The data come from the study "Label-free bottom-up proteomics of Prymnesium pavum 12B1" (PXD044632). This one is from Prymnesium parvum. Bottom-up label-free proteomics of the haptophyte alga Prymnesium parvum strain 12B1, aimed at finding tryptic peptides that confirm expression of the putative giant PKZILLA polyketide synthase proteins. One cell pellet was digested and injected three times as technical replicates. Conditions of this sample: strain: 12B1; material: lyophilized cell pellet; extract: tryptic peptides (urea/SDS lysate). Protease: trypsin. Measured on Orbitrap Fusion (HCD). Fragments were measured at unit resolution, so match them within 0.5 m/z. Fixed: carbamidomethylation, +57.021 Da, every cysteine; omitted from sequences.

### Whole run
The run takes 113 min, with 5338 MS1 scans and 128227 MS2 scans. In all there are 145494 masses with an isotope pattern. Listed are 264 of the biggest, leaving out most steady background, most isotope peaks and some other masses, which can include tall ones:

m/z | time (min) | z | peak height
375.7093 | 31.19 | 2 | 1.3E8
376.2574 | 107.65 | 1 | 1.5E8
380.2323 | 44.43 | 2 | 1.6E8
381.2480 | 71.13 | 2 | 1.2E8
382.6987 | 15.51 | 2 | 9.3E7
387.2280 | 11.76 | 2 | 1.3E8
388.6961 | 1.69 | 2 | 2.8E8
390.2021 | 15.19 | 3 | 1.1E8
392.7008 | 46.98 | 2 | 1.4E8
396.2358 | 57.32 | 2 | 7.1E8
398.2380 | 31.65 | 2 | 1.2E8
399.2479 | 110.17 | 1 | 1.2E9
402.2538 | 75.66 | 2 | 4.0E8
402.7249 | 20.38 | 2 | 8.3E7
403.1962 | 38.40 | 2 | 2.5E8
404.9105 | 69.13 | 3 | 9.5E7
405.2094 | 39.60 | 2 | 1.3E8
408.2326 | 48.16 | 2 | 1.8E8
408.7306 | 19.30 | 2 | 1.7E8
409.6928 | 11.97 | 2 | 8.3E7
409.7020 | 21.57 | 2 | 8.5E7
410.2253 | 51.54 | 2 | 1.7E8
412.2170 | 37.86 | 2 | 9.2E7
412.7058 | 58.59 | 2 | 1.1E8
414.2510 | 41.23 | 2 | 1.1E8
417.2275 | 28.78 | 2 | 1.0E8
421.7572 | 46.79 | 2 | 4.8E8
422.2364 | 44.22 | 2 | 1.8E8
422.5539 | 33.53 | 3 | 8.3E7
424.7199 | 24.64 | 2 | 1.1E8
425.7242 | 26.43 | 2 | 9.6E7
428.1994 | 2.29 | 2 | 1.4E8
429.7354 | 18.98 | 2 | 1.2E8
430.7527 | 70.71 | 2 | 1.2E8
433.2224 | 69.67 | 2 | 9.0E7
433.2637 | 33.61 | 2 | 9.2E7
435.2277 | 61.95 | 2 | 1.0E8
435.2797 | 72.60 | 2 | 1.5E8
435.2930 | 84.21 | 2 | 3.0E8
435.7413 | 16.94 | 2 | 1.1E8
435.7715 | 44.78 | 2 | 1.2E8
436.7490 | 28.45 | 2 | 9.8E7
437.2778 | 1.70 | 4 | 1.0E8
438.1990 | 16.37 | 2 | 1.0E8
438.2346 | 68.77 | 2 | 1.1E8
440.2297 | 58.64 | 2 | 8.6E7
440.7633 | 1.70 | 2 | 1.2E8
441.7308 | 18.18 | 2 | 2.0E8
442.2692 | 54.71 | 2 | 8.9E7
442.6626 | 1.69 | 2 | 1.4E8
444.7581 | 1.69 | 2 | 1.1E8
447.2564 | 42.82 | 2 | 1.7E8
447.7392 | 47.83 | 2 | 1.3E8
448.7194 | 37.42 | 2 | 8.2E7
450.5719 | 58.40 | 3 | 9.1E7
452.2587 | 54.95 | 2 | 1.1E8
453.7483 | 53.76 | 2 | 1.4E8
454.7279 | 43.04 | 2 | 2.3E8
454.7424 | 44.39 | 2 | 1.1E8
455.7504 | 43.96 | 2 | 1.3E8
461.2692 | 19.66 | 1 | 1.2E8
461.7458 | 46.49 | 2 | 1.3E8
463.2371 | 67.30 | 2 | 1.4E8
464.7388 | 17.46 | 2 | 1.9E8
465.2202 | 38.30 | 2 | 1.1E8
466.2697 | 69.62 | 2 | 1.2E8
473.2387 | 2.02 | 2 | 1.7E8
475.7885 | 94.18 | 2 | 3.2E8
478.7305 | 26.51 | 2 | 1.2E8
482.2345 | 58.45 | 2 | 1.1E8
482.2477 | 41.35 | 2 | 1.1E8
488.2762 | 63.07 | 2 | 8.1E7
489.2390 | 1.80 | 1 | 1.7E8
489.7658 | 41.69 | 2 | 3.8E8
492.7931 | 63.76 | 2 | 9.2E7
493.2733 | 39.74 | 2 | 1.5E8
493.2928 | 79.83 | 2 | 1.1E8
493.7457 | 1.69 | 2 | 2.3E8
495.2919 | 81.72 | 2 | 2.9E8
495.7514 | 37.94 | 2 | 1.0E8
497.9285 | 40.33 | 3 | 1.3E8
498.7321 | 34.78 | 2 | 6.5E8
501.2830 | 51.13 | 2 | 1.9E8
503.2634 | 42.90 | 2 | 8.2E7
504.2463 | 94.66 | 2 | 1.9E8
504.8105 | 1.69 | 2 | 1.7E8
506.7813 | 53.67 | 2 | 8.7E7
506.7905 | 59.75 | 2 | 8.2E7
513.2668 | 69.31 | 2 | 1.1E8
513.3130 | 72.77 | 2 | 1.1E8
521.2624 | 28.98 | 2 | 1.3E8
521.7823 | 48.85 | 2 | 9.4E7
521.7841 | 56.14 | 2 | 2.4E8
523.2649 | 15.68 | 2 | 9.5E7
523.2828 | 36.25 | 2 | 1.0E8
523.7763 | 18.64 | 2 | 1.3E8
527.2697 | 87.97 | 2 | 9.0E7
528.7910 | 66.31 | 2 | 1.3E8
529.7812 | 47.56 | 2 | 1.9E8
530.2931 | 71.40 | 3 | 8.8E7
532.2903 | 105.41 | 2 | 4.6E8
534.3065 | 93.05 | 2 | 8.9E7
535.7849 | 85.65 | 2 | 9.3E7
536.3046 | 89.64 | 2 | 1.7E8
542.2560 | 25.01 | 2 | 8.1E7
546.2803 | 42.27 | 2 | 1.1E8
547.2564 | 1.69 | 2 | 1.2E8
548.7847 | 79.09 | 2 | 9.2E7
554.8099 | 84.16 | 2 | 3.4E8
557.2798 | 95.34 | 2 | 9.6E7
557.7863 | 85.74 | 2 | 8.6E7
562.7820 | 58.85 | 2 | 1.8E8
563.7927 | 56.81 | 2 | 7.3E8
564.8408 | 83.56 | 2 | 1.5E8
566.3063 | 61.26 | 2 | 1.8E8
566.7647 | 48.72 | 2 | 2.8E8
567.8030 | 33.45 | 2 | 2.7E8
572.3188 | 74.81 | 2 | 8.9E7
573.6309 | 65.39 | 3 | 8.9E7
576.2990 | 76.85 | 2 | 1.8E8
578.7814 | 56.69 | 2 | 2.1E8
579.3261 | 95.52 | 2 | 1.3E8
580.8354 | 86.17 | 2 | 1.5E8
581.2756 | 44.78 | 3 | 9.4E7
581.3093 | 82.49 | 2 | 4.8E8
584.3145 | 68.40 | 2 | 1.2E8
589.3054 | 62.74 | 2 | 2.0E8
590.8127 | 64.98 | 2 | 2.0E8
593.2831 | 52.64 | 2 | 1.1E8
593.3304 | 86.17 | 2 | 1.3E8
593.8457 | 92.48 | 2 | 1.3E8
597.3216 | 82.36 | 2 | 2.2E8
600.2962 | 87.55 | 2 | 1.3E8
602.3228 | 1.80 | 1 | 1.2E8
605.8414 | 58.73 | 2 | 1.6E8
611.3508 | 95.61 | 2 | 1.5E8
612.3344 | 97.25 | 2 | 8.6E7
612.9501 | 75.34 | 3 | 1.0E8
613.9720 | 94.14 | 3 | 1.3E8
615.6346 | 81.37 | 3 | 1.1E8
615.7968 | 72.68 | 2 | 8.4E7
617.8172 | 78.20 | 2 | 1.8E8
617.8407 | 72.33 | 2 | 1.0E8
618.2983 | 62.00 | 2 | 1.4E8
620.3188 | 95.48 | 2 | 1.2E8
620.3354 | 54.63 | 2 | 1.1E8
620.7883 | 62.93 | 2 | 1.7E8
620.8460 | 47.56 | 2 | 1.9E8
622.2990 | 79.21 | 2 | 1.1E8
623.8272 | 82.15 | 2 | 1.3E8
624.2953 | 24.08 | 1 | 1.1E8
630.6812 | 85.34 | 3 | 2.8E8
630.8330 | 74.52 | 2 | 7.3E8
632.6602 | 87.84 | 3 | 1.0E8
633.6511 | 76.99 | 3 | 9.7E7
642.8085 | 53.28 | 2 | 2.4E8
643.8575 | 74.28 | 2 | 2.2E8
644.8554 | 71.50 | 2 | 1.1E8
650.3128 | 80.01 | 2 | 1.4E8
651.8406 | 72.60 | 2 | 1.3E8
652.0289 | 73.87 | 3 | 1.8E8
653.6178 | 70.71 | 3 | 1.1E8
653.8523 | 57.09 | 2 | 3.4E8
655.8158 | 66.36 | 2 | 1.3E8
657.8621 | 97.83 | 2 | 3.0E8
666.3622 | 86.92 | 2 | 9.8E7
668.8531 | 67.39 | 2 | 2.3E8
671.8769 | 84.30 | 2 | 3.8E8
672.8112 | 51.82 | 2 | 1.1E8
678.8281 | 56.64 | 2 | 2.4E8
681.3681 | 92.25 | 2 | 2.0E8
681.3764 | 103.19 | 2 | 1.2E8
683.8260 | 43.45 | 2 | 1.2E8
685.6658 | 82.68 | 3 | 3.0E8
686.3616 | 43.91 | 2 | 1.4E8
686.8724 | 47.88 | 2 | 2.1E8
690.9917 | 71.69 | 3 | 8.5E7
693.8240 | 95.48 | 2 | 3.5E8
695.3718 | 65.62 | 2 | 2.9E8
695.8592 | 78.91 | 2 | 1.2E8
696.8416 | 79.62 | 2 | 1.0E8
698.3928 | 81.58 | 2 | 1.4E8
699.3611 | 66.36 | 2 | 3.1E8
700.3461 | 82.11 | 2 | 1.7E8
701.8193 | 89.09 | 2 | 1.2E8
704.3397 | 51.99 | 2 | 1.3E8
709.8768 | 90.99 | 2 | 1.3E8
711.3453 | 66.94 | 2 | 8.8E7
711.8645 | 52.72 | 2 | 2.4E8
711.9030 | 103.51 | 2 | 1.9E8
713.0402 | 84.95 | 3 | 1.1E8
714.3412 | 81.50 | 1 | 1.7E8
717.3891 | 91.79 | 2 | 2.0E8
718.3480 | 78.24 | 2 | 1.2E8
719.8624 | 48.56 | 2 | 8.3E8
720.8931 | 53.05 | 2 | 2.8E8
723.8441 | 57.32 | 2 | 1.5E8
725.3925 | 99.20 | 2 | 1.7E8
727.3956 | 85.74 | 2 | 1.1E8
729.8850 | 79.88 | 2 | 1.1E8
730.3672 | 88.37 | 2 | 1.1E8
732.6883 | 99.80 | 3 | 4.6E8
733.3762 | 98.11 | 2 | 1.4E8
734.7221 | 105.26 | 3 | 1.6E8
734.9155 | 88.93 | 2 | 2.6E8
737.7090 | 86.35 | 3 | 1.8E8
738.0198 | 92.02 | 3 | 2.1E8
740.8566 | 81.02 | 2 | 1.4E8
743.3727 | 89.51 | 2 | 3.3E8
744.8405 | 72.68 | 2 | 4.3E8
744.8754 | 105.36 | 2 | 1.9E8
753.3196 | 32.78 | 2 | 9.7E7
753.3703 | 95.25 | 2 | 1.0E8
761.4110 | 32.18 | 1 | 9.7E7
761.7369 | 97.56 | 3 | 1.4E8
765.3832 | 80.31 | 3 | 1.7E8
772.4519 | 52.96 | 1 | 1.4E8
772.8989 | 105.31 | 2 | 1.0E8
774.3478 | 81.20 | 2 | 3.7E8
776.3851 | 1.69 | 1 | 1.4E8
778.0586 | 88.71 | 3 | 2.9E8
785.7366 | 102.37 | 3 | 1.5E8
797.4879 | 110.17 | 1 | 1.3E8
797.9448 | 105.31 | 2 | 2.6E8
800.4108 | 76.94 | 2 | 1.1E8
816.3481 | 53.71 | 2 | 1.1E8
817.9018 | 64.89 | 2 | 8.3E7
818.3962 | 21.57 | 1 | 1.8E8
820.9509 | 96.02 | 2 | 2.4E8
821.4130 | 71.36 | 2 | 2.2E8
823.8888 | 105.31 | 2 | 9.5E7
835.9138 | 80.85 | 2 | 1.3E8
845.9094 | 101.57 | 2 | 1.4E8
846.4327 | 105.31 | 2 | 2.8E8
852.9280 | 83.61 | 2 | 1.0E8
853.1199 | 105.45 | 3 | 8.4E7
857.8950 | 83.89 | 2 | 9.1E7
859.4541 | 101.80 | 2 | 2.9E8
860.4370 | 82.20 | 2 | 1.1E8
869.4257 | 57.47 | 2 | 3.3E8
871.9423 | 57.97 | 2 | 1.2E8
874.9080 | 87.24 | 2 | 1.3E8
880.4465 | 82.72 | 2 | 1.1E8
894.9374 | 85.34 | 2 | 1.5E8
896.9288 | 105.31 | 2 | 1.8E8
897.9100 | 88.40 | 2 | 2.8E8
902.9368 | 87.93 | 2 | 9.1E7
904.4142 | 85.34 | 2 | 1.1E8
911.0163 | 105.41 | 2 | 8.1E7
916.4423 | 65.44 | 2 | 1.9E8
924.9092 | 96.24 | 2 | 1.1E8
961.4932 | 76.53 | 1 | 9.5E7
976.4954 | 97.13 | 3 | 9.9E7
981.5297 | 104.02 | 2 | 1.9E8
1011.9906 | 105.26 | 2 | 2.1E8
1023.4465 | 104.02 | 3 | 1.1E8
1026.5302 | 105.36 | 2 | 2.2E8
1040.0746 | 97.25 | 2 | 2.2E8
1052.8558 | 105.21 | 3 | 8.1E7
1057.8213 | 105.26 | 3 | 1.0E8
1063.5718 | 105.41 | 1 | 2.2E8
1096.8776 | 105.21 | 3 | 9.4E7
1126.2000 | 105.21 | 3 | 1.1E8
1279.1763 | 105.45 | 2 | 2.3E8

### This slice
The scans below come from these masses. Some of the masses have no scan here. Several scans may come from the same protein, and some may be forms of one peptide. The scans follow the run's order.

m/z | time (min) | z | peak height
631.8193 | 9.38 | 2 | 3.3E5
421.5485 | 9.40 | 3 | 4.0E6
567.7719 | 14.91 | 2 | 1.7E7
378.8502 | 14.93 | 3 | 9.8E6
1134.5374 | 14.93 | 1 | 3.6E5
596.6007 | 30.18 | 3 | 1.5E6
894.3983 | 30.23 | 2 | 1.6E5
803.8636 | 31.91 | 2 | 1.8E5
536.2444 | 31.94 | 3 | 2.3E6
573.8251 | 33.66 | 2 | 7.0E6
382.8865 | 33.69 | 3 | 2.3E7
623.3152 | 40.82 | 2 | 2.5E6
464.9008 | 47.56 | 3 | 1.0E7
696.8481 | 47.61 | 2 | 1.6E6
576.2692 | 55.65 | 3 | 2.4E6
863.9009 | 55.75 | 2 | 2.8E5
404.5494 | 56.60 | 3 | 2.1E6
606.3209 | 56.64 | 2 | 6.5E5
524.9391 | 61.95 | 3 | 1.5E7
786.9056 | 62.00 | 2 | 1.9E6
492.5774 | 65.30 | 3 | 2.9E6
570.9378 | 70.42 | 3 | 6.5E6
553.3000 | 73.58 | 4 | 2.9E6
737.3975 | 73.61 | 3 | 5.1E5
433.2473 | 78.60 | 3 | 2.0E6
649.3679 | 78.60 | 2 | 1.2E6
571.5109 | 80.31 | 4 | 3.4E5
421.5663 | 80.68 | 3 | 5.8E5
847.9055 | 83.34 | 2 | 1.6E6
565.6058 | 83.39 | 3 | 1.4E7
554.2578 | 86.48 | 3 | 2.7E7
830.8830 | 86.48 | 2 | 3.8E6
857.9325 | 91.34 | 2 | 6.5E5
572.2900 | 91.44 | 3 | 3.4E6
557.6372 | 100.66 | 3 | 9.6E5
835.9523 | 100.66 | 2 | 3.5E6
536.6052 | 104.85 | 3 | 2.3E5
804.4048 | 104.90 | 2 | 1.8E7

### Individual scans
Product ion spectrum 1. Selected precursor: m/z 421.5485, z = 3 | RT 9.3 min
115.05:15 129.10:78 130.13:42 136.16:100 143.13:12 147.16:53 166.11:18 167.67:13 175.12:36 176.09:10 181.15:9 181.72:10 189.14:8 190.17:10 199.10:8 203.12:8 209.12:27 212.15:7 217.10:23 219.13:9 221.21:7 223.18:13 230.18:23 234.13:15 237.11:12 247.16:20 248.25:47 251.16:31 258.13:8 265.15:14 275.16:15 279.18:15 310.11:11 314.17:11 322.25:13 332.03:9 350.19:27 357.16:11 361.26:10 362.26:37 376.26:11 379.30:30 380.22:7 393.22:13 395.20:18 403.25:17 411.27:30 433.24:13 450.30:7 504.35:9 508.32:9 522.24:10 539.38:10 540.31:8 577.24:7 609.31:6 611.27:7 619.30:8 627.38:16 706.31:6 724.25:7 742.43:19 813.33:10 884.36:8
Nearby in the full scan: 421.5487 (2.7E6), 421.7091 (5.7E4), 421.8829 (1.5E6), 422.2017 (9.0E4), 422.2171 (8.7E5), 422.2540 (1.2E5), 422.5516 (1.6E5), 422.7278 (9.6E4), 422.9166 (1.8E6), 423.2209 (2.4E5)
Fragment matches: 147.16 is y1, 248.25 is y2, 411.27 is y3, 627.38 is y5, 314.17 is y5++, 742.43 is y6, 813.33 is y7, 884.36 is y8, 379.30 is b3, 190.17 is b3++, 450.30 is b4, 362.26 is b7++, 508.32 is b9++, 129.10 is y1-H2O, 230.18 is y2-H2O, 609.31 is y5-H2O, 361.26 is b3-H2O, 619.30 is b6-NH3, 706.31 is b7-NH3, 136.16 is imm. Y, 380.22 is b3 isotope
Sequence: KIHAADSEYTK (very strong)

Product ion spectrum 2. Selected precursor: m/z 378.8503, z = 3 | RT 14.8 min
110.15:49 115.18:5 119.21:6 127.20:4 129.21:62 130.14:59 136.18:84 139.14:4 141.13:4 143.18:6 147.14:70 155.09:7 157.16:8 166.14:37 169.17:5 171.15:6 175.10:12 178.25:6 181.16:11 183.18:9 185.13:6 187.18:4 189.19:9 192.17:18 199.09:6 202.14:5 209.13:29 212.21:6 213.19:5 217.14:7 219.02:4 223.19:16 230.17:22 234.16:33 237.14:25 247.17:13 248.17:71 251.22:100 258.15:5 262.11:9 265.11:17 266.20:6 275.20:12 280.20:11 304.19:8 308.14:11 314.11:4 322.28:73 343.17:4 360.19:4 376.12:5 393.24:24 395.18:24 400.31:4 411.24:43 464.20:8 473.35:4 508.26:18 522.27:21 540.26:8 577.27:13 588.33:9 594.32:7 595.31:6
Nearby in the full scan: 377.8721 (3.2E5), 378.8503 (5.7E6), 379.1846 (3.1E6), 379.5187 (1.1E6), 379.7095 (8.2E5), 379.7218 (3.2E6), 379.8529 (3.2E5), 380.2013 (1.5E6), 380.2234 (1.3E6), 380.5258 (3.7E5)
Relative to scan 1, this peptide measures about 128.09 Da lighter. The peaks in common include scan 1's y1, y2 and y3. Moved by the same mass: that scan's b3 to 251.22 (b2 here), b4 to 322.28 (b3 here).
Fragment matches: 147.14 is y1, 248.17 is y2, 411.24 is y3, 540.26 is y4, 251.22 is b2, 322.28 is b3, 393.24 is b4, 508.26 is b5, 129.21 is y1-H2O, 230.17 is y2-H2O, 522.27 is y4-H2O, 304.19 is b3-H2O, 577.27 is b6-H2O, 223.19 is a2, 110.15 is imm. H, 136.18 is imm. Y
Sequence: IHAADSEYTK (very strong)

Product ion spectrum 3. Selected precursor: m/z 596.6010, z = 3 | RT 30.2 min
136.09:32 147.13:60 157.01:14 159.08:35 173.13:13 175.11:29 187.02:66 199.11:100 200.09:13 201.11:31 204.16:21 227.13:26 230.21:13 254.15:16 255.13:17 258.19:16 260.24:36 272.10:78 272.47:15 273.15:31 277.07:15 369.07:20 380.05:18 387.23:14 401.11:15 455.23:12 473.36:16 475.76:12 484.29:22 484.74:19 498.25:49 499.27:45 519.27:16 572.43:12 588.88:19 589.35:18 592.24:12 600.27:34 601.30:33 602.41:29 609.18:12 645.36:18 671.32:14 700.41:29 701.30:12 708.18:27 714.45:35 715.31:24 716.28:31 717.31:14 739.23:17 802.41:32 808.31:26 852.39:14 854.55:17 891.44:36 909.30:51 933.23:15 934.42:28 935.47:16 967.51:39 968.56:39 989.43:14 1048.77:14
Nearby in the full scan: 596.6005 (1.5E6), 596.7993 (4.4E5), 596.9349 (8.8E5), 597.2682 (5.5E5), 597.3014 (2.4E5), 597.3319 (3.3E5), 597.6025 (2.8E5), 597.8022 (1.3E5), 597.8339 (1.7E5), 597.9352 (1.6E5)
Fragment matches: 175.11 is y1, 401.11 is y3, 201.11 is y3++, 498.25 is y4, 714.45 is y6, 600.27 is b5, 455.23 is b4-NH3, 572.43 is b11-H2O++, 671.32 is a6, 254.15 is b2-H2O or y2-H2O, 255.13 is b2-NH3 or y2-NH3, 272.10 is b2 or y2
Sequence: DRAEQVTGGCSEPEPR (strong)

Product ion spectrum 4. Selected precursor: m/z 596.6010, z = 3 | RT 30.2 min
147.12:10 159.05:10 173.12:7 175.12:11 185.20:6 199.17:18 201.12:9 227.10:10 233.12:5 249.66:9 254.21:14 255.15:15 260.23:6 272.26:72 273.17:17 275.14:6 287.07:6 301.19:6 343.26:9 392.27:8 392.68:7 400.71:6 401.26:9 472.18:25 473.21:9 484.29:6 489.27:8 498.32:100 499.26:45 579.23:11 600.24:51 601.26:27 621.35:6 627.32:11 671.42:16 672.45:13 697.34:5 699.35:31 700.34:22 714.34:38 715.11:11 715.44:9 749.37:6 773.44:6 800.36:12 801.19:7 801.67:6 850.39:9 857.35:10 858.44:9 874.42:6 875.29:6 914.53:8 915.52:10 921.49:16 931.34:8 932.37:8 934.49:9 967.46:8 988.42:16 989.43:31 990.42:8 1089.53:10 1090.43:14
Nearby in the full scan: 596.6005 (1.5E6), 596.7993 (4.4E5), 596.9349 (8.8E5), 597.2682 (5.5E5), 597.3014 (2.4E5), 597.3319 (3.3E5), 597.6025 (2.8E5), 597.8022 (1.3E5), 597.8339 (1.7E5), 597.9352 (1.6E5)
The same precursor as scan 3 and at about the same time. The peaks in common include scan 3's b5, y1, y3, y3++, y4 and y6.
Fragment matches: 175.12 is y1, 272.26 is y2, 401.26 is y3, 201.12 is y3++, 498.32 is y4, 249.66 is y4++, 627.32 is y5, 714.34 is y6, 874.42 is y7, 931.34 is y8, 988.42 is y9, 1089.53 is y10, 343.26 is b3, 472.18 is b4, 600.24 is b5, 699.35 is b6, 800.36 is b7, 400.71 is b7++, 914.53 is b9, 697.34 is y6-NH3, 254.21 is y2-H2O or b2-H2O, 255.15 is b2-NH3 or y2-NH3, 857.35 is b8 or y7-NH3, 473.21 is b4 isotope, 499.26 is y4 isotope, 801.19 is b7 isotope
Sequence: DRAEQVTGGCSEPEPR (very strong)

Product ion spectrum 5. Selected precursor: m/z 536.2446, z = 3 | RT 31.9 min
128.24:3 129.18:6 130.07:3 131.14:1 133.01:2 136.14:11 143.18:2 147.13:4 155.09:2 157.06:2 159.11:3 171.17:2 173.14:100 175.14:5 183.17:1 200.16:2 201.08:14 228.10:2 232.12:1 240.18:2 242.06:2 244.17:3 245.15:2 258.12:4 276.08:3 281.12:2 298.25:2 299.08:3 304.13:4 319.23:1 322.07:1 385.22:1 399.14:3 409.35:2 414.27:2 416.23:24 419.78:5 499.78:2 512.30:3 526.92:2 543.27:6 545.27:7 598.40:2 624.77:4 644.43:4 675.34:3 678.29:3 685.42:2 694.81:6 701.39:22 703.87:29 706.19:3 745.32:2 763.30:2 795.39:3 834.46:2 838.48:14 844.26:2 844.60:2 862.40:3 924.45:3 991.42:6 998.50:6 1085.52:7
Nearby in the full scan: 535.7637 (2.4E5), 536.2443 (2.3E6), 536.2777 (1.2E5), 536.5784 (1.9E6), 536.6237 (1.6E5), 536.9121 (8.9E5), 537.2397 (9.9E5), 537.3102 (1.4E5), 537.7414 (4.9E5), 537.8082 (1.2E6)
Fragment matches: 175.14 is y1, 416.23 is y4, 545.27 is y5, 644.43 is y6, 701.39 is y7, 838.48 is y8, 419.78 is y8++, 998.50 is y9, 1085.52 is y10, 543.27 is y10++, 624.77 is y11++, 675.34 is y12++, 703.87 is y13++, 201.08 is b2, 258.12 is b3, 244.17 is y2-H2O, 694.81 is y13-H2O++, 240.18 is b3-H2O, 173.14 is a2, 136.14 is imm. Y
Sequence: TVGTYSCHGVEPGSR (very strong)

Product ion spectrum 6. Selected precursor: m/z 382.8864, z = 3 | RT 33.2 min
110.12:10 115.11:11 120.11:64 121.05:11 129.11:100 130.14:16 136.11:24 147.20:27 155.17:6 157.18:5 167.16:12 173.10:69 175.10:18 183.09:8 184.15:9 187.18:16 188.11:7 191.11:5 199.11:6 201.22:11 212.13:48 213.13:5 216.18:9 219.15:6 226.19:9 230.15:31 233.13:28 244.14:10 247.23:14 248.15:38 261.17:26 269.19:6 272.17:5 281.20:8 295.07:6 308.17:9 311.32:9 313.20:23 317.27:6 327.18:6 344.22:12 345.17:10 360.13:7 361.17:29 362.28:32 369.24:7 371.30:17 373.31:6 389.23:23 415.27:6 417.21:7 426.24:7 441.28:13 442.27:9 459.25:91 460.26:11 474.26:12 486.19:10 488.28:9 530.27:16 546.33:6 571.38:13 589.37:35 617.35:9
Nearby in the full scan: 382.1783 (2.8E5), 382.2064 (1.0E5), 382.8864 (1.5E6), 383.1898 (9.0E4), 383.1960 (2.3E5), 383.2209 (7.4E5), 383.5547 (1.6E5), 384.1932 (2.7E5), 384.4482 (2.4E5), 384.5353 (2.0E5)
Fragment matches: 147.20 is y1, 248.15 is y2, 362.28 is y3, 459.25 is y4, 361.17 is y6++, 474.26 is y8++, 530.27 is y9++, 201.22 is b2, 426.24 is b4, 589.37 is b5, 129.11 is y1-H2O, 344.22 is y3-H2O, 183.09 is b2-H2O, 571.38 is b5-H2O, 173.10 is a2, 230.15 is y4++ or y2-H2O, 441.28 is y4-H2O or b8-H2O++, 136.11 is imm. Y, 460.26 is y4 isotope
Sequence: SLKPYVPNTK (very strong)

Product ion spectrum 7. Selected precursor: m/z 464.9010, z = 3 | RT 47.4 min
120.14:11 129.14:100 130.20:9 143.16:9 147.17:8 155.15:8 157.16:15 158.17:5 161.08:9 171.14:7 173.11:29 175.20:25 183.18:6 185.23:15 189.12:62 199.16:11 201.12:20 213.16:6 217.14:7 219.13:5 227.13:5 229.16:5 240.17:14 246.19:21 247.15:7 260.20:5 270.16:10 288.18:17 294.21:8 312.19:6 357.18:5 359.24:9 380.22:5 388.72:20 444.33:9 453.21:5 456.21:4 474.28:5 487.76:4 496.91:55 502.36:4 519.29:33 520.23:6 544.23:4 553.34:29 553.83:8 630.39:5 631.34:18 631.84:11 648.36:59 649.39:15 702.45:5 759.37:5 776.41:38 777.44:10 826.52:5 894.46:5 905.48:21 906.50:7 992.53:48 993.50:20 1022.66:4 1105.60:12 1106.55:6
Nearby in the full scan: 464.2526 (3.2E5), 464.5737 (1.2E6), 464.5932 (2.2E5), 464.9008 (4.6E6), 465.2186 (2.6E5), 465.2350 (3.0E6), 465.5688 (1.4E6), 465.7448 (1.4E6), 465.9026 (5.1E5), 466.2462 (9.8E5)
Fragment matches: 175.20 is y1, 246.19 is y2, 359.24 is y3, 519.29 is y4, 648.36 is y5, 776.41 is y6, 388.72 is y6++, 905.48 is y7, 453.21 is y7++, 992.53 is y8, 496.91 is y8++, 1105.60 is y9, 553.34 is y9++, 189.12 is b2, 288.18 is b3, 201.12 is b4++, 157.16 is y1-H2O, 229.16 is y2-NH3, 502.36 is y4-NH3, 630.39 is y5-H2O, 759.37 is y6-NH3, 444.33 is y7-H2O++, 487.76 is y8-H2O++, 171.14 is b2-H2O, 270.16 is b3-H2O, 161.08 is a2, 631.34 is y11++ or y5-NH3, 520.23 is y4 isotope, 649.39 is y5 isotope, 777.44 is y6 isotope, 906.50 is y7 isotope, 993.50 is y8 isotope, 1106.55 is y9 isotope
Sequence: MGVLSEKECIAR (very strong)

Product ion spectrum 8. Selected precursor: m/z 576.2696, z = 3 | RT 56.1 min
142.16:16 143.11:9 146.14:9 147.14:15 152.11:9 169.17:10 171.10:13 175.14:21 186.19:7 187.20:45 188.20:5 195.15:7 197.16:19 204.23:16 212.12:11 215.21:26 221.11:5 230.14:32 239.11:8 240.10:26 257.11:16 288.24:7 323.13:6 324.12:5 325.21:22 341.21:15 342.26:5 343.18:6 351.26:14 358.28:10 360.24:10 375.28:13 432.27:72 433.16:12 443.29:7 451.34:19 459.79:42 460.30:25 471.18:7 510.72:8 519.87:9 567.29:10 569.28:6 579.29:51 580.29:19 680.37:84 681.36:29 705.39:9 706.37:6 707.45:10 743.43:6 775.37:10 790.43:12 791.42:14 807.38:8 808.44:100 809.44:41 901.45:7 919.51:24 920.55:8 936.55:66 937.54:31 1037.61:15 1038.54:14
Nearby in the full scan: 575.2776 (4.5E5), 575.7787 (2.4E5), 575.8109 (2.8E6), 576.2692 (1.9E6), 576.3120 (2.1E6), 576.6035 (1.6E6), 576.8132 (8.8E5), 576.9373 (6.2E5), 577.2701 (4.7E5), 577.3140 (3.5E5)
Fragment matches: 147.14 is y1, 204.23 is y2, 351.26 is y3, 901.45 is y8, 451.34 is y8++, 705.39 is y13++, 807.38 is y15++, 171.10 is b2, 186.19 is y2-H2O, 519.87 is y9++ or y14+++
Sequence: LGM[Oxidation]SGQVHNAM[Oxidation]FAFGK (very strong)

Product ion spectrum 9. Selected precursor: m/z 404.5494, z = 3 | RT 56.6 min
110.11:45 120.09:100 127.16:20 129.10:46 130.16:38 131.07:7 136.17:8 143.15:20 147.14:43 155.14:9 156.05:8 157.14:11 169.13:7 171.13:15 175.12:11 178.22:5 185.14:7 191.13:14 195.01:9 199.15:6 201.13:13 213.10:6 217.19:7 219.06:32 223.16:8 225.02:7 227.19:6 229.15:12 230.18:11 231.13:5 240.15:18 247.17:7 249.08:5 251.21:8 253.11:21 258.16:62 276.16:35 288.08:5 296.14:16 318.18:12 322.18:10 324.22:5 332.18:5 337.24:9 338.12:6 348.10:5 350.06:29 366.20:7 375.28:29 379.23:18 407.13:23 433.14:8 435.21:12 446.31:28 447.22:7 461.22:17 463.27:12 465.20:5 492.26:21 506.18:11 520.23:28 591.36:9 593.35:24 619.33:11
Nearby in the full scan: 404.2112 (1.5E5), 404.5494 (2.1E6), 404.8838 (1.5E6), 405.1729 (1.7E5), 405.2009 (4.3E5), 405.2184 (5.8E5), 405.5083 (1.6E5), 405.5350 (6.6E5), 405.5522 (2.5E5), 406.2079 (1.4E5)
Fragment matches: 147.14 is y1, 276.16 is y2, 375.28 is y3, 446.31 is y4, 593.35 is y5, 155.14 is b2, 407.13 is b4, 520.23 is b5, 619.33 is b6, 129.10 is y1-H2O, 258.16 is y2-H2O, 379.23 is a4, 110.11 is imm. H, 120.09 is imm. F, 447.22 is y4 isotope
Sequence: GPDHIVFAVEK (very strong)

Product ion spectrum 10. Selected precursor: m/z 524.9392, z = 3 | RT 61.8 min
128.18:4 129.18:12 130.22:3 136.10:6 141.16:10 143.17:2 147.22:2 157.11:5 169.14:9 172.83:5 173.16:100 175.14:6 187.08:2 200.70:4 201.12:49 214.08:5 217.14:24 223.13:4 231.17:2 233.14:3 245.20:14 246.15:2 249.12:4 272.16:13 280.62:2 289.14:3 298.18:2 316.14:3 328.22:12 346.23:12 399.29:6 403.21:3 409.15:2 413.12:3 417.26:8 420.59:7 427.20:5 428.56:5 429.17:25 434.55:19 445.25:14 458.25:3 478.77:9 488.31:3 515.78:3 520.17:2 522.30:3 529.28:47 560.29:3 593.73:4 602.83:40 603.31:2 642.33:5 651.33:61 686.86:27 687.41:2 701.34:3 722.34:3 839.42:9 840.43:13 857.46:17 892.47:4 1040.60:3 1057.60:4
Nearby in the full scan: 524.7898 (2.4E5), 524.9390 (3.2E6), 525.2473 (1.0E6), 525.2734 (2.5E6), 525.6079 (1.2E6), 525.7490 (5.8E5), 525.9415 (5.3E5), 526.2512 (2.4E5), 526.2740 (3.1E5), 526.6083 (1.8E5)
Fragment matches: 175.14 is y1, 289.14 is y2, 445.25 is y3, 223.13 is y3++, 560.29 is y4, 857.46 is y7, 429.17 is y7++, 478.77 is y8++, 1057.60 is y9, 529.28 is y9++, 602.83 is y10++, 651.33 is y11++, 686.86 is y12++, 201.12 is b2, 272.16 is b3, 157.11 is y1-H2O, 839.42 is y7-H2O, 840.43 is y7-NH3, 173.16 is a2, 488.31 is a5
Sequence: SIAPFTVPAEDRNR (very strong)

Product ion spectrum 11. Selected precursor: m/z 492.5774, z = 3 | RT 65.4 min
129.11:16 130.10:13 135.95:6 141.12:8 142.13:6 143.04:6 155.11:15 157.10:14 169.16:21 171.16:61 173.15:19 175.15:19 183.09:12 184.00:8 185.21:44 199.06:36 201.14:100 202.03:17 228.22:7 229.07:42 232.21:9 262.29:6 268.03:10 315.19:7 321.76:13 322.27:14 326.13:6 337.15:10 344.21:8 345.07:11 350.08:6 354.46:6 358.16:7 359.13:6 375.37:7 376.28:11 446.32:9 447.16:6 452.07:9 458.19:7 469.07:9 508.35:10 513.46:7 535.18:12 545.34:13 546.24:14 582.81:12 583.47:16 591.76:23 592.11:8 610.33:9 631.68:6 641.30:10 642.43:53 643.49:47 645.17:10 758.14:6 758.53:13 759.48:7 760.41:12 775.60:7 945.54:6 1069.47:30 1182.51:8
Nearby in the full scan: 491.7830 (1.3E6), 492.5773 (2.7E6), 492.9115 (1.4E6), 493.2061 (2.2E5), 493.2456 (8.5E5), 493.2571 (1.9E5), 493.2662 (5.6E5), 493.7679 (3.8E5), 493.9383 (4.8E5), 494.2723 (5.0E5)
Fragment matches: -
Sequence: no peptide assigned

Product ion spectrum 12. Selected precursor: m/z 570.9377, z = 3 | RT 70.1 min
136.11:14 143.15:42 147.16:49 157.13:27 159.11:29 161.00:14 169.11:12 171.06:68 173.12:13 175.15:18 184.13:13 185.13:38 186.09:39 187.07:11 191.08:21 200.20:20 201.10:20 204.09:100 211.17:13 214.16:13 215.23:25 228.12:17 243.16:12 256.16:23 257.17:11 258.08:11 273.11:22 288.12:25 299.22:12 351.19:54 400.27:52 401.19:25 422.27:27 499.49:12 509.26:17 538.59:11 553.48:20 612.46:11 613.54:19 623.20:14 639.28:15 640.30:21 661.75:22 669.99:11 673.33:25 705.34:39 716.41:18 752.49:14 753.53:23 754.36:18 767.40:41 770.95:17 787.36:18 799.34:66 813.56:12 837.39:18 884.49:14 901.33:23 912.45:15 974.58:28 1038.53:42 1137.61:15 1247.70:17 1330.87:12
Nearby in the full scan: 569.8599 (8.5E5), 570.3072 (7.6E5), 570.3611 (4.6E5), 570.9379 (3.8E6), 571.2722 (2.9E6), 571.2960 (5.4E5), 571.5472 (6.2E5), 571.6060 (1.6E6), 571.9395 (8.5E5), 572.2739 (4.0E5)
Relative to scan 8, this peptide measures about 16.00 Da lighter. Recurring here: that scan's b2, y1, y2, y3, y8 and y13++. Shifted by that mass, divided by the ion's charge: that scan's y15++ to 799.34.
Fragment matches: 147.16 is y1, 204.09 is y2, 351.19 is y3, 422.27 is y4, 716.41 is y6, 787.36 is y7, 901.33 is y8, 1038.53 is y9, 1137.61 is y10, 661.75 is y12++, 705.34 is y13++, 770.95 is y14++, 799.34 is y15++, 171.06 is b2, 673.33 is b7, 186.09 is y2-H2O, 143.15 is a2
Sequence: LGMSGQVHNAM[Oxidation]FAFGK (very strong)

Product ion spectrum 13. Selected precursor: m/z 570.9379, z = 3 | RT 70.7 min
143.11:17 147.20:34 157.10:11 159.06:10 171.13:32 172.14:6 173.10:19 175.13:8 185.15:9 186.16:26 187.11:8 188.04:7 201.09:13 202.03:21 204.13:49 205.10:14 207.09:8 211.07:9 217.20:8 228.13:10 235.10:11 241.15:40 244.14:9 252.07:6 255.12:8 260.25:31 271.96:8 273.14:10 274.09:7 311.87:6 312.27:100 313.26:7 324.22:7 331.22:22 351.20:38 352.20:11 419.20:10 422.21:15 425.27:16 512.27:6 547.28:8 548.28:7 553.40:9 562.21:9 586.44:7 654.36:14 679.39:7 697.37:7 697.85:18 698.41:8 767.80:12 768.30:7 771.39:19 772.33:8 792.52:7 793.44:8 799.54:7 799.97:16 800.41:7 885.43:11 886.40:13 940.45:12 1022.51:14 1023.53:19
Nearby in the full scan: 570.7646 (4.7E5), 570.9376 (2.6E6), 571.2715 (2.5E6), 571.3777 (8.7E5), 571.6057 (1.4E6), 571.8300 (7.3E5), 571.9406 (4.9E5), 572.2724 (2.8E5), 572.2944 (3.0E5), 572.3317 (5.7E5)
The same precursor as scan 12. A modification may sit on another residue here, which would move the fragments between the two sites. The peaks in common include that scan's b2, y1, y2, y3, y4 and y15++.
Fragment matches: 147.20 is y1, 204.13 is y2, 351.20 is y3, 422.21 is y4, 771.39 is y7, 885.43 is y8, 1022.51 is y9, 697.37 is y13++, 799.54 is y15++, 171.13 is b2, 940.45 is b9, 186.16 is y2-H2O, 143.11 is a2, 352.20 is y3 isotope, 772.33 is y7 isotope
Sequence: LGM[Oxidation]SGQVHNAMFAFGK (very strong)

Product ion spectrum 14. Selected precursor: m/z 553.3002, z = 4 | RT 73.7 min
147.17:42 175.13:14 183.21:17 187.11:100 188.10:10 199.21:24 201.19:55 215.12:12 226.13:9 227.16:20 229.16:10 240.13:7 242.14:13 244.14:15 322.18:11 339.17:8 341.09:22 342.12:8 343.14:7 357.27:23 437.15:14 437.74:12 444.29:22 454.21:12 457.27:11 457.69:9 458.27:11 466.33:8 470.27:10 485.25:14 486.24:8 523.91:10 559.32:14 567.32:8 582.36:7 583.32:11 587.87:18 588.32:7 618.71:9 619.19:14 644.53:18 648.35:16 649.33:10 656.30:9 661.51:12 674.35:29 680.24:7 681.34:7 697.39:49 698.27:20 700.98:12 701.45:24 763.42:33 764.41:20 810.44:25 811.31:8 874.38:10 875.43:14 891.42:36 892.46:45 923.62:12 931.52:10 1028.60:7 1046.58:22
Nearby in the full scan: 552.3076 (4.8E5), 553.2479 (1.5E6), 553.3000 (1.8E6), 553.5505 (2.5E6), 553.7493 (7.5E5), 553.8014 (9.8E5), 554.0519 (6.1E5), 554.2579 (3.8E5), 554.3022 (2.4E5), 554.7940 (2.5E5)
Fragment matches: 147.17 is y1, 444.29 is y4, 559.32 is y5, 674.35 is y6, 931.52 is y8, 466.33 is y8++, 1046.58 is y9, 523.91 is y9++, 587.87 is y10++, 644.53 is y11++, 700.98 is y12++, 229.16 is b2, 454.21 is b4, 583.32 is b5, 697.39 is b6, 810.44 is b7, 923.62 is b8, 1028.60 is y9-H2O, 201.19 is a2, 339.17 is b3-H2O or y3-H2O, 357.27 is y3 or b3, 618.71 is y16+++ or b16+++, 698.27 is b6 isotope, 811.31 is b7 isotope
Sequence: DLKPENILLKDEKDDSPIK (very strong)

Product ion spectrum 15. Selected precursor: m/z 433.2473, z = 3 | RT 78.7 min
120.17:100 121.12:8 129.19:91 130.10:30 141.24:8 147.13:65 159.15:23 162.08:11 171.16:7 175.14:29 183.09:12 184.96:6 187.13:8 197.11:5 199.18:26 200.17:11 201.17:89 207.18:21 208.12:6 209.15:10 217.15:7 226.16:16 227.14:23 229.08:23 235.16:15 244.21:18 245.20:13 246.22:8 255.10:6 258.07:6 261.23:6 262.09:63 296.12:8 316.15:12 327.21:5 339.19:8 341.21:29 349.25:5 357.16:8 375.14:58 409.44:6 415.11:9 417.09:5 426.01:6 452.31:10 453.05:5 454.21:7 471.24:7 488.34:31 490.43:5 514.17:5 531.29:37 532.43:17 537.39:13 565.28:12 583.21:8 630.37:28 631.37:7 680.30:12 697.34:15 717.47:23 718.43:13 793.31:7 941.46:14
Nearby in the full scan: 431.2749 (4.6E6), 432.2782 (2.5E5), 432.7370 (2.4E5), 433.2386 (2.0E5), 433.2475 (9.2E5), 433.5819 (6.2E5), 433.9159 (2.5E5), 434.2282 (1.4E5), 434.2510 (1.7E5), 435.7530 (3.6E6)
Compared with scan 14, this peptide measures about 912.45 Da lighter. The peaks in common include scan 14's b2, b4 and b6.
Fragment matches: 262.09 is y2, 375.14 is y3, 488.34 is y4, 941.46 is y8, 229.08 is b2, 454.21 is b4, 697.34 is b6, 339.19 is b3-H2O, 565.28 is b5-H2O, 680.30 is b6-NH3, 201.17 is a2
Sequence: DLKPENILLKD (strong); or DIKPENLLISR (very weak)
The fragments do not clearly separate these candidates.

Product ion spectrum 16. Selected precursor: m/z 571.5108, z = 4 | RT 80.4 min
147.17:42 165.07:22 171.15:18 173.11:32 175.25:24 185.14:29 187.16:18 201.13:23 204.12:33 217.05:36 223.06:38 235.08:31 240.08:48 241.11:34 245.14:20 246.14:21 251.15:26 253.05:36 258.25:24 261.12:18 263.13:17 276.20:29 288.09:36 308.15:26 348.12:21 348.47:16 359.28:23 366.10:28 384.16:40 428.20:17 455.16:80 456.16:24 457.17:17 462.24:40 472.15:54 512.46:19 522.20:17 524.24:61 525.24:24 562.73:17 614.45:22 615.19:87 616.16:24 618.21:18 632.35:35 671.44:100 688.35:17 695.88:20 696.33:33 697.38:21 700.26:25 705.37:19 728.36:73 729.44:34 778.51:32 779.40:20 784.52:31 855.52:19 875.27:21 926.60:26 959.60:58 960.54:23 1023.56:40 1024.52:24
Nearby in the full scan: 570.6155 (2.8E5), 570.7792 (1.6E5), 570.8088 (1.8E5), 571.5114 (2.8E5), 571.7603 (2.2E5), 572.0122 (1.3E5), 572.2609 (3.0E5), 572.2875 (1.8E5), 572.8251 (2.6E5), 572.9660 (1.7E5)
Fragment matches: 147.17 is y1, 204.12 is y2, 348.12 is y4, 462.24 is y5, 632.35 is y7, 779.40 is y8, 1023.56 is y10, 512.46 is y10++, 778.51 is y14++, 253.05 is b2, 384.16 is b3, 455.16 is b4, 615.19 is b5, 308.15 is b5++, 728.36 is b6, 875.27 is b7, 187.16 is y2-NH3, 695.88 is y13-H2O++, 235.08 is b2-H2O, 366.10 is b3-H2O, 959.60 is b16-H2O++, 700.26 is a6, 456.16 is b4 isotope, 616.16 is b5 isotope, 729.44 is b6 isotope, 1024.52 is y10 isotope
Sequence: HDMACLFQEKPFM[Oxidation]GINGSGK (very strong)

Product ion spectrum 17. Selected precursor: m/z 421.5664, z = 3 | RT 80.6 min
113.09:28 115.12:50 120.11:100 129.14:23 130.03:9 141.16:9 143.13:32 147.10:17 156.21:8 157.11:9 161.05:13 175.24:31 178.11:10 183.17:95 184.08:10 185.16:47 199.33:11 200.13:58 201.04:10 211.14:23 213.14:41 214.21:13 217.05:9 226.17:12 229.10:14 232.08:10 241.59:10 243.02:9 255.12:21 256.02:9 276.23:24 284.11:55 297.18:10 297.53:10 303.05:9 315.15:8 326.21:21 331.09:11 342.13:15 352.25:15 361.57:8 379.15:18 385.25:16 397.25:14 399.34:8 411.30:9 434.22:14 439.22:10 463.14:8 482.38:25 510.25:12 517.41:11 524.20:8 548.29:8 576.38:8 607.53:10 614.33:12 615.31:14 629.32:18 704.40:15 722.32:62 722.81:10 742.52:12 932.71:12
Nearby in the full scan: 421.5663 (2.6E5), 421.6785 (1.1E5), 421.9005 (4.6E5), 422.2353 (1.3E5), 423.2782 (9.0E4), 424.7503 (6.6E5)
Fragment matches: 147.10 is y1, 284.11 is y2, 397.25 is y3, 199.33 is y3++, 510.25 is y4, 722.32 is y6, 143.13 is b2, 200.13 is b3, 331.09 is b4, 434.22 is b9++, 115.12 is a2
Sequence: AAGMPLPDLLHK (very strong)

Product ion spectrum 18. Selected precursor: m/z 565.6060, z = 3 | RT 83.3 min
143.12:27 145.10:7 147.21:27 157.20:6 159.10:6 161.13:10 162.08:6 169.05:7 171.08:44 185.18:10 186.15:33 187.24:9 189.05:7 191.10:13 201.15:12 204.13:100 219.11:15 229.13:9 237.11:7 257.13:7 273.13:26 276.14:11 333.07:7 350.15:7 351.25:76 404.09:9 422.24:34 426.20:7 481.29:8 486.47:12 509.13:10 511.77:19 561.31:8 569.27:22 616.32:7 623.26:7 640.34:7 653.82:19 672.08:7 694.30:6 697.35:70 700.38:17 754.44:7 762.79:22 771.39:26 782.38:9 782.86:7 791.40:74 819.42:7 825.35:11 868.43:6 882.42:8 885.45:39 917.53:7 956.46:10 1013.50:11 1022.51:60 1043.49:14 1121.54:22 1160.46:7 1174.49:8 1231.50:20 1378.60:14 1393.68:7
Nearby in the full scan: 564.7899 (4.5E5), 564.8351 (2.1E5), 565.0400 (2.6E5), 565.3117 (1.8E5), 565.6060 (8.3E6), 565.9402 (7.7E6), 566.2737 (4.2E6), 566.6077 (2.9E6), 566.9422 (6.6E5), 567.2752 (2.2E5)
Relative to scan 12, this peptide measures about 16.00 Da lighter. Recurring here: that scan's b2, y1, y2, y3 and y4. Moved by the same mass: that scan's y6 to 700.38, y7 to 771.39, y8 to 885.45, y9 to 1022.51, y10 to 1121.54.
Fragment matches: 147.21 is y1, 204.13 is y2, 351.25 is y3, 422.24 is y4, 569.27 is y5, 700.38 is y6, 771.39 is y7, 885.45 is y8, 1022.51 is y9, 511.77 is y9++, 1121.54 is y10, 561.31 is y10++, 653.82 is y12++, 1393.68 is y13, 697.35 is y13++, 762.79 is y14++, 509.13 is y14+++, 791.40 is y15++, 171.08 is b2, 186.15 is y2-H2O, 868.43 is y8-NH3, 616.32 is y11-H2O++, 143.12 is a2, 782.38 is y15-H2O++ or a8
Sequence: LGMSGQVHNAMFAFGK (very strong)

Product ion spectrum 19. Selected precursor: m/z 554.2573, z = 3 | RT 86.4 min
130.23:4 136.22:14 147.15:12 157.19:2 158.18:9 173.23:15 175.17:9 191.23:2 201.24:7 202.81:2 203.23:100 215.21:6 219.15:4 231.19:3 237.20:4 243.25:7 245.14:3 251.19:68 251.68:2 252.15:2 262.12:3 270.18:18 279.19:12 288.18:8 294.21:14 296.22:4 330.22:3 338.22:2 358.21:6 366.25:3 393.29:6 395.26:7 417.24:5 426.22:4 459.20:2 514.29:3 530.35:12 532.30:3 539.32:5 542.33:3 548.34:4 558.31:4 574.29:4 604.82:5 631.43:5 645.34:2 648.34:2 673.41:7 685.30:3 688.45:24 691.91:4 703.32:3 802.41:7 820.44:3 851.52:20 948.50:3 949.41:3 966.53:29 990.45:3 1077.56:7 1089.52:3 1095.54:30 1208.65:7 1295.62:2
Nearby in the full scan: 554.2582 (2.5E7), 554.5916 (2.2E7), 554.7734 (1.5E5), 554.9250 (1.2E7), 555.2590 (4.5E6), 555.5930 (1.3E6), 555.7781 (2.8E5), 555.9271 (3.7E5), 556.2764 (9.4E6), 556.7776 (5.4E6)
Fragment matches: 147.15 is y1, 294.21 is y2, 393.29 is y3, 530.35 is y4, 631.43 is y5, 688.45 is y6, 851.52 is y7, 426.22 is y7++, 966.53 is y8, 1095.54 is y9, 1208.65 is y10, 604.82 is y10++, 1295.62 is y11, 648.34 is y11++, 691.91 is y12++, 279.19 is b2, 366.25 is b3, 948.50 is y8-H2O, 1077.56 is y9-H2O, 539.32 is y9-H2O++, 251.19 is a2, 338.22 is a3, 136.22 is imm. Y
Sequence: FMSSLEDYGTHVFK (very strong)

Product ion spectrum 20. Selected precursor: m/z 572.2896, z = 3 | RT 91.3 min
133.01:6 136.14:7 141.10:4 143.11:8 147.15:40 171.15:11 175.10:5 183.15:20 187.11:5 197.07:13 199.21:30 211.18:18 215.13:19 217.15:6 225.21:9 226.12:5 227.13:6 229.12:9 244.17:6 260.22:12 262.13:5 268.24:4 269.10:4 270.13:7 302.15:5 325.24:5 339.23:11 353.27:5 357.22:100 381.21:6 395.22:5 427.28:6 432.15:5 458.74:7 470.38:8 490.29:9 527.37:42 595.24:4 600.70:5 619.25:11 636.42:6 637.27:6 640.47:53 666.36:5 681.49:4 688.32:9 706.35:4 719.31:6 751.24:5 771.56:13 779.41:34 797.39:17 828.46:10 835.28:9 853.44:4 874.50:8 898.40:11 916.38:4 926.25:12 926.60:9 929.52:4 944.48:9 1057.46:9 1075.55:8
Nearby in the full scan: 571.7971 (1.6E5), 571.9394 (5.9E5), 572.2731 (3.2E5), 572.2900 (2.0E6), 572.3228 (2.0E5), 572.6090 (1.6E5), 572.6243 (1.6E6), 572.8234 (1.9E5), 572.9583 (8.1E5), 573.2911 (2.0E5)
Fragment matches: 147.15 is y1, 260.22 is y2, 357.22 is y3, 470.38 is y4, 527.37 is y5, 640.47 is y6, 771.56 is y7, 637.27 is b5, 797.39 is b6, 944.48 is b7, 1075.55 is b8, 339.23 is y3-H2O, 225.21 is b2-H2O, 353.27 is b3-H2O, 490.29 is b4-H2O, 619.25 is b5-H2O, 779.41 is b6-H2O, 1057.46 is b8-H2O, 215.13 is a2
Sequence: EIQHECFMLGIPLK (very strong)

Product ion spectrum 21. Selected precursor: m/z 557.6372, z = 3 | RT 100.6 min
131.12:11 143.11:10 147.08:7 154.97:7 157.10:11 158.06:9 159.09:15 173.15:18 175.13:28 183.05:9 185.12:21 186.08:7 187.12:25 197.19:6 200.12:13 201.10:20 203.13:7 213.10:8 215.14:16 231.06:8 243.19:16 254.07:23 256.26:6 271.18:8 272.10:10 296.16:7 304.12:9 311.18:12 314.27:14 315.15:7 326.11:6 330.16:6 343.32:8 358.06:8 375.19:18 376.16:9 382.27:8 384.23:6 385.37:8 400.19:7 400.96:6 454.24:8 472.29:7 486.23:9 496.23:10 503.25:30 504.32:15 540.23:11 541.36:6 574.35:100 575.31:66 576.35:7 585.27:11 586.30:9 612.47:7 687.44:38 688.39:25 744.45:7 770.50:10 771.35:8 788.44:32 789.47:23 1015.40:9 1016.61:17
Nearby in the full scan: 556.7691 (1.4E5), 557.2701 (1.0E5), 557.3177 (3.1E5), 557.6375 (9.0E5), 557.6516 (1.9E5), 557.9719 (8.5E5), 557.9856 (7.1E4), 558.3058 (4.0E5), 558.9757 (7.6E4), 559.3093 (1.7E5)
Fragment matches: 175.13 is y1, 304.12 is y2, 375.19 is y3, 503.25 is y4, 574.35 is y5, 687.44 is y6, 788.44 is y7, 159.09 is b2, 272.10 is b3, 472.29 is b5, 585.27 is b6, 157.10 is y1-H2O, 486.23 is y4-NH3, 254.07 is b3-H2O, 454.24 is b5-H2O, 131.12 is a2, 770.50 is b9 or y7-H2O
Sequence: ASLEALAGGLTLAQAER (very strong)

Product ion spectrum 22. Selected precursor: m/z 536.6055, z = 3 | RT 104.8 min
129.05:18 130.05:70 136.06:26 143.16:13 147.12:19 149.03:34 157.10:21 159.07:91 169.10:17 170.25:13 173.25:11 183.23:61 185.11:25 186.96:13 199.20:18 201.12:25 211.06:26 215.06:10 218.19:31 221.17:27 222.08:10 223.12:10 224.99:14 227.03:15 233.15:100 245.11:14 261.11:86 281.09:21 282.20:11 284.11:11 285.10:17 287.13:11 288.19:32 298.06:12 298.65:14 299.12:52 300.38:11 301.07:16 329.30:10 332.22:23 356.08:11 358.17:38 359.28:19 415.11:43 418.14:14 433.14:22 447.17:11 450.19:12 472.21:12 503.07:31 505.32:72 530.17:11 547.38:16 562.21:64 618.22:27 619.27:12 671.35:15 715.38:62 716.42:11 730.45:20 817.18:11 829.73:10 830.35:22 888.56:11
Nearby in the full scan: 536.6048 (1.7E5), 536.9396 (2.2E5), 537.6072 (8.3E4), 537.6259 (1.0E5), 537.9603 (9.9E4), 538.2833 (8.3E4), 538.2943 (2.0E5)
Fragment matches: 147.12 is y1, 218.19 is y2, 418.14 is y4, 505.32 is y5, 618.22 is y6, 715.38 is y7, 358.17 is y7++, 830.35 is y8, 261.11 is b2, 332.22 is b3, 447.17 is b7++, 129.05 is y1-H2O, 233.15 is a2, 136.06 is imm. Y, 159.07 is imm. W, 619.27 is y6 isotope, 716.42 is y7 isotope
Sequence: FLAPYWDPISAEAK (very strong)

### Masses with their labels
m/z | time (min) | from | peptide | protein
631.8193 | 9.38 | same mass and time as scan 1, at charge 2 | KIHAADSEYTK | GS catalytic domain-containing protein (A0AB34II45)
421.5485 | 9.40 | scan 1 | KIHAADSEYTK | GS catalytic domain-containing protein (A0AB34II45)
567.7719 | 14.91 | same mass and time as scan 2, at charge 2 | IHAADSEYTK | GS catalytic domain-containing protein (A0AB34II45)
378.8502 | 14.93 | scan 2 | IHAADSEYTK | GS catalytic domain-containing protein (A0AB34II45)
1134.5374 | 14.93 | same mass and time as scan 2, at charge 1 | IHAADSEYTK | GS catalytic domain-containing protein (A0AB34II45)
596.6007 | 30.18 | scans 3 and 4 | DRAEQVTGGCSEPEPR | CSD domain-containing protein (A0AB34ITB0)
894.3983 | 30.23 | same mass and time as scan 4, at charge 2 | DRAEQVTGGCSEPEPR | CSD domain-containing protein (A0AB34ITB0)
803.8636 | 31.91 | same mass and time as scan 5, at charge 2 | TVGTYSCHGVEPGSR | PPM-type phosphatase domain-containing protein (A0AB34IS29)
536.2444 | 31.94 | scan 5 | TVGTYSCHGVEPGSR | PPM-type phosphatase domain-containing protein (A0AB34IS29)
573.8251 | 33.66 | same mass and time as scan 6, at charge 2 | SLKPYVPNTK | GS catalytic domain-containing protein (A0AB34II45)
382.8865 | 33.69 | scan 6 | SLKPYVPNTK | GS catalytic domain-containing protein (A0AB34II45)
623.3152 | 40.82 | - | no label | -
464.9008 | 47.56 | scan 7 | MGVLSEKECIAR | GS catalytic domain-containing protein (A0AB34II45)
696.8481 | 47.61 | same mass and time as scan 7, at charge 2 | MGVLSEKECIAR | GS catalytic domain-containing protein (A0AB34II45)
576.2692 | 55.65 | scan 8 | LGM[Oxidation]SGQVHNAM[Oxidation]FAFGK | GS catalytic domain-containing protein (A0AB34II45)
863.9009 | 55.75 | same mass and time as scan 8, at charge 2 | LGM[Oxidation]SGQVHNAM[Oxidation]FAFGK | GS catalytic domain-containing protein (A0AB34II45)
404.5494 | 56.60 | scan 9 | GPDHIVFAVEK | Proteasome subunit alpha type (A0AB34K9F0)
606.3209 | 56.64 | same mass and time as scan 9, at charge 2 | GPDHIVFAVEK | Proteasome subunit alpha type (A0AB34K9F0)
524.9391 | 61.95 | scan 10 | SIAPFTVPAEDRNR | GS catalytic domain-containing protein (A0AB34II45)
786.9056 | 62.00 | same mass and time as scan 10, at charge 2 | SIAPFTVPAEDRNR | GS catalytic domain-containing protein (A0AB34II45)
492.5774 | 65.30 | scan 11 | no label | -
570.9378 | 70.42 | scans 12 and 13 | LGMSGQVHNAM[Oxidation]FAFGK | GS catalytic domain-containing protein (A0AB34II45)
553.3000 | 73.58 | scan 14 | DLKPENILLKDEKDDSPIK | Protein kinase domain-containing protein (A0AB34IJG1)
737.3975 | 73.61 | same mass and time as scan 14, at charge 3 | DLKPENILLKDEKDDSPIK | Protein kinase domain-containing protein (A0AB34IJG1)
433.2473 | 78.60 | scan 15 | DLKPENILLKD | Protein kinase domain-containing protein (A0AB34IJG1)
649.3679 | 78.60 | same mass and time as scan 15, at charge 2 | DLKPENILLKD | Protein kinase domain-containing protein (A0AB34IJG1)
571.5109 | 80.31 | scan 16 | HDMACLFQEKPFM[Oxidation]GINGSGK | GS catalytic domain-containing protein (A0AB34II45)
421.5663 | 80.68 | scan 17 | AAGMPLPDLLHK | Beta-lactamase-related domain-containing protein (A0AB34ISZ5)
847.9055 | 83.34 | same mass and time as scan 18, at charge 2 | LGMSGQVHNAMFAFGK | GS catalytic domain-containing protein (A0AB34II45)
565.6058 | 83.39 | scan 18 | LGMSGQVHNAMFAFGK | GS catalytic domain-containing protein (A0AB34II45)
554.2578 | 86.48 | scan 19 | FMSSLEDYGTHVFK | GS catalytic domain-containing protein (A0AB34II45)
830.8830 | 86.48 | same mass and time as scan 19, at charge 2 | FMSSLEDYGTHVFK | GS catalytic domain-containing protein (A0AB34II45)
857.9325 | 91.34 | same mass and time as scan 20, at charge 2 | EIQHECFMLGIPLK | GS catalytic domain-containing protein (A0AB34II45)
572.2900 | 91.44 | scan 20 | EIQHECFMLGIPLK | GS catalytic domain-containing protein (A0AB34II45)
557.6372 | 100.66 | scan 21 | ASLEALAGGLTLAQAER | Adenylosuccinate lyase (A0AB34IXG3)
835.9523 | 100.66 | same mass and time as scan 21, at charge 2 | ASLEALAGGLTLAQAER | Adenylosuccinate lyase (A0AB34IXG3)
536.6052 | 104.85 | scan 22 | FLAPYWDPISAEAK | Protein kinase domain-containing protein (A0AB34IJG1)
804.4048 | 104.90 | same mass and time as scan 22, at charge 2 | FLAPYWDPISAEAK | Protein kinase domain-containing protein (A0AB34IJG1)

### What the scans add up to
- Scans 1, 2, 6, 7, 8, 10, 12, 13, 16, 18, 19 and 20: 9 peptides of GS catalytic domain-containing protein (AB1Y20_014018, A0AB34II45). These scans cover residues 28-41, 102-117, 276-289, 330-349, 440-449, 457-470, 579-590 and 644-654 of its 707 residues.
- Scans 14, 15 and 22: 3 peptides of Protein kinase domain-containing protein (AB1Y20_011543, A0AB34IJG1). These scans cover residues 140-158 and 240-253 of its 440 residues.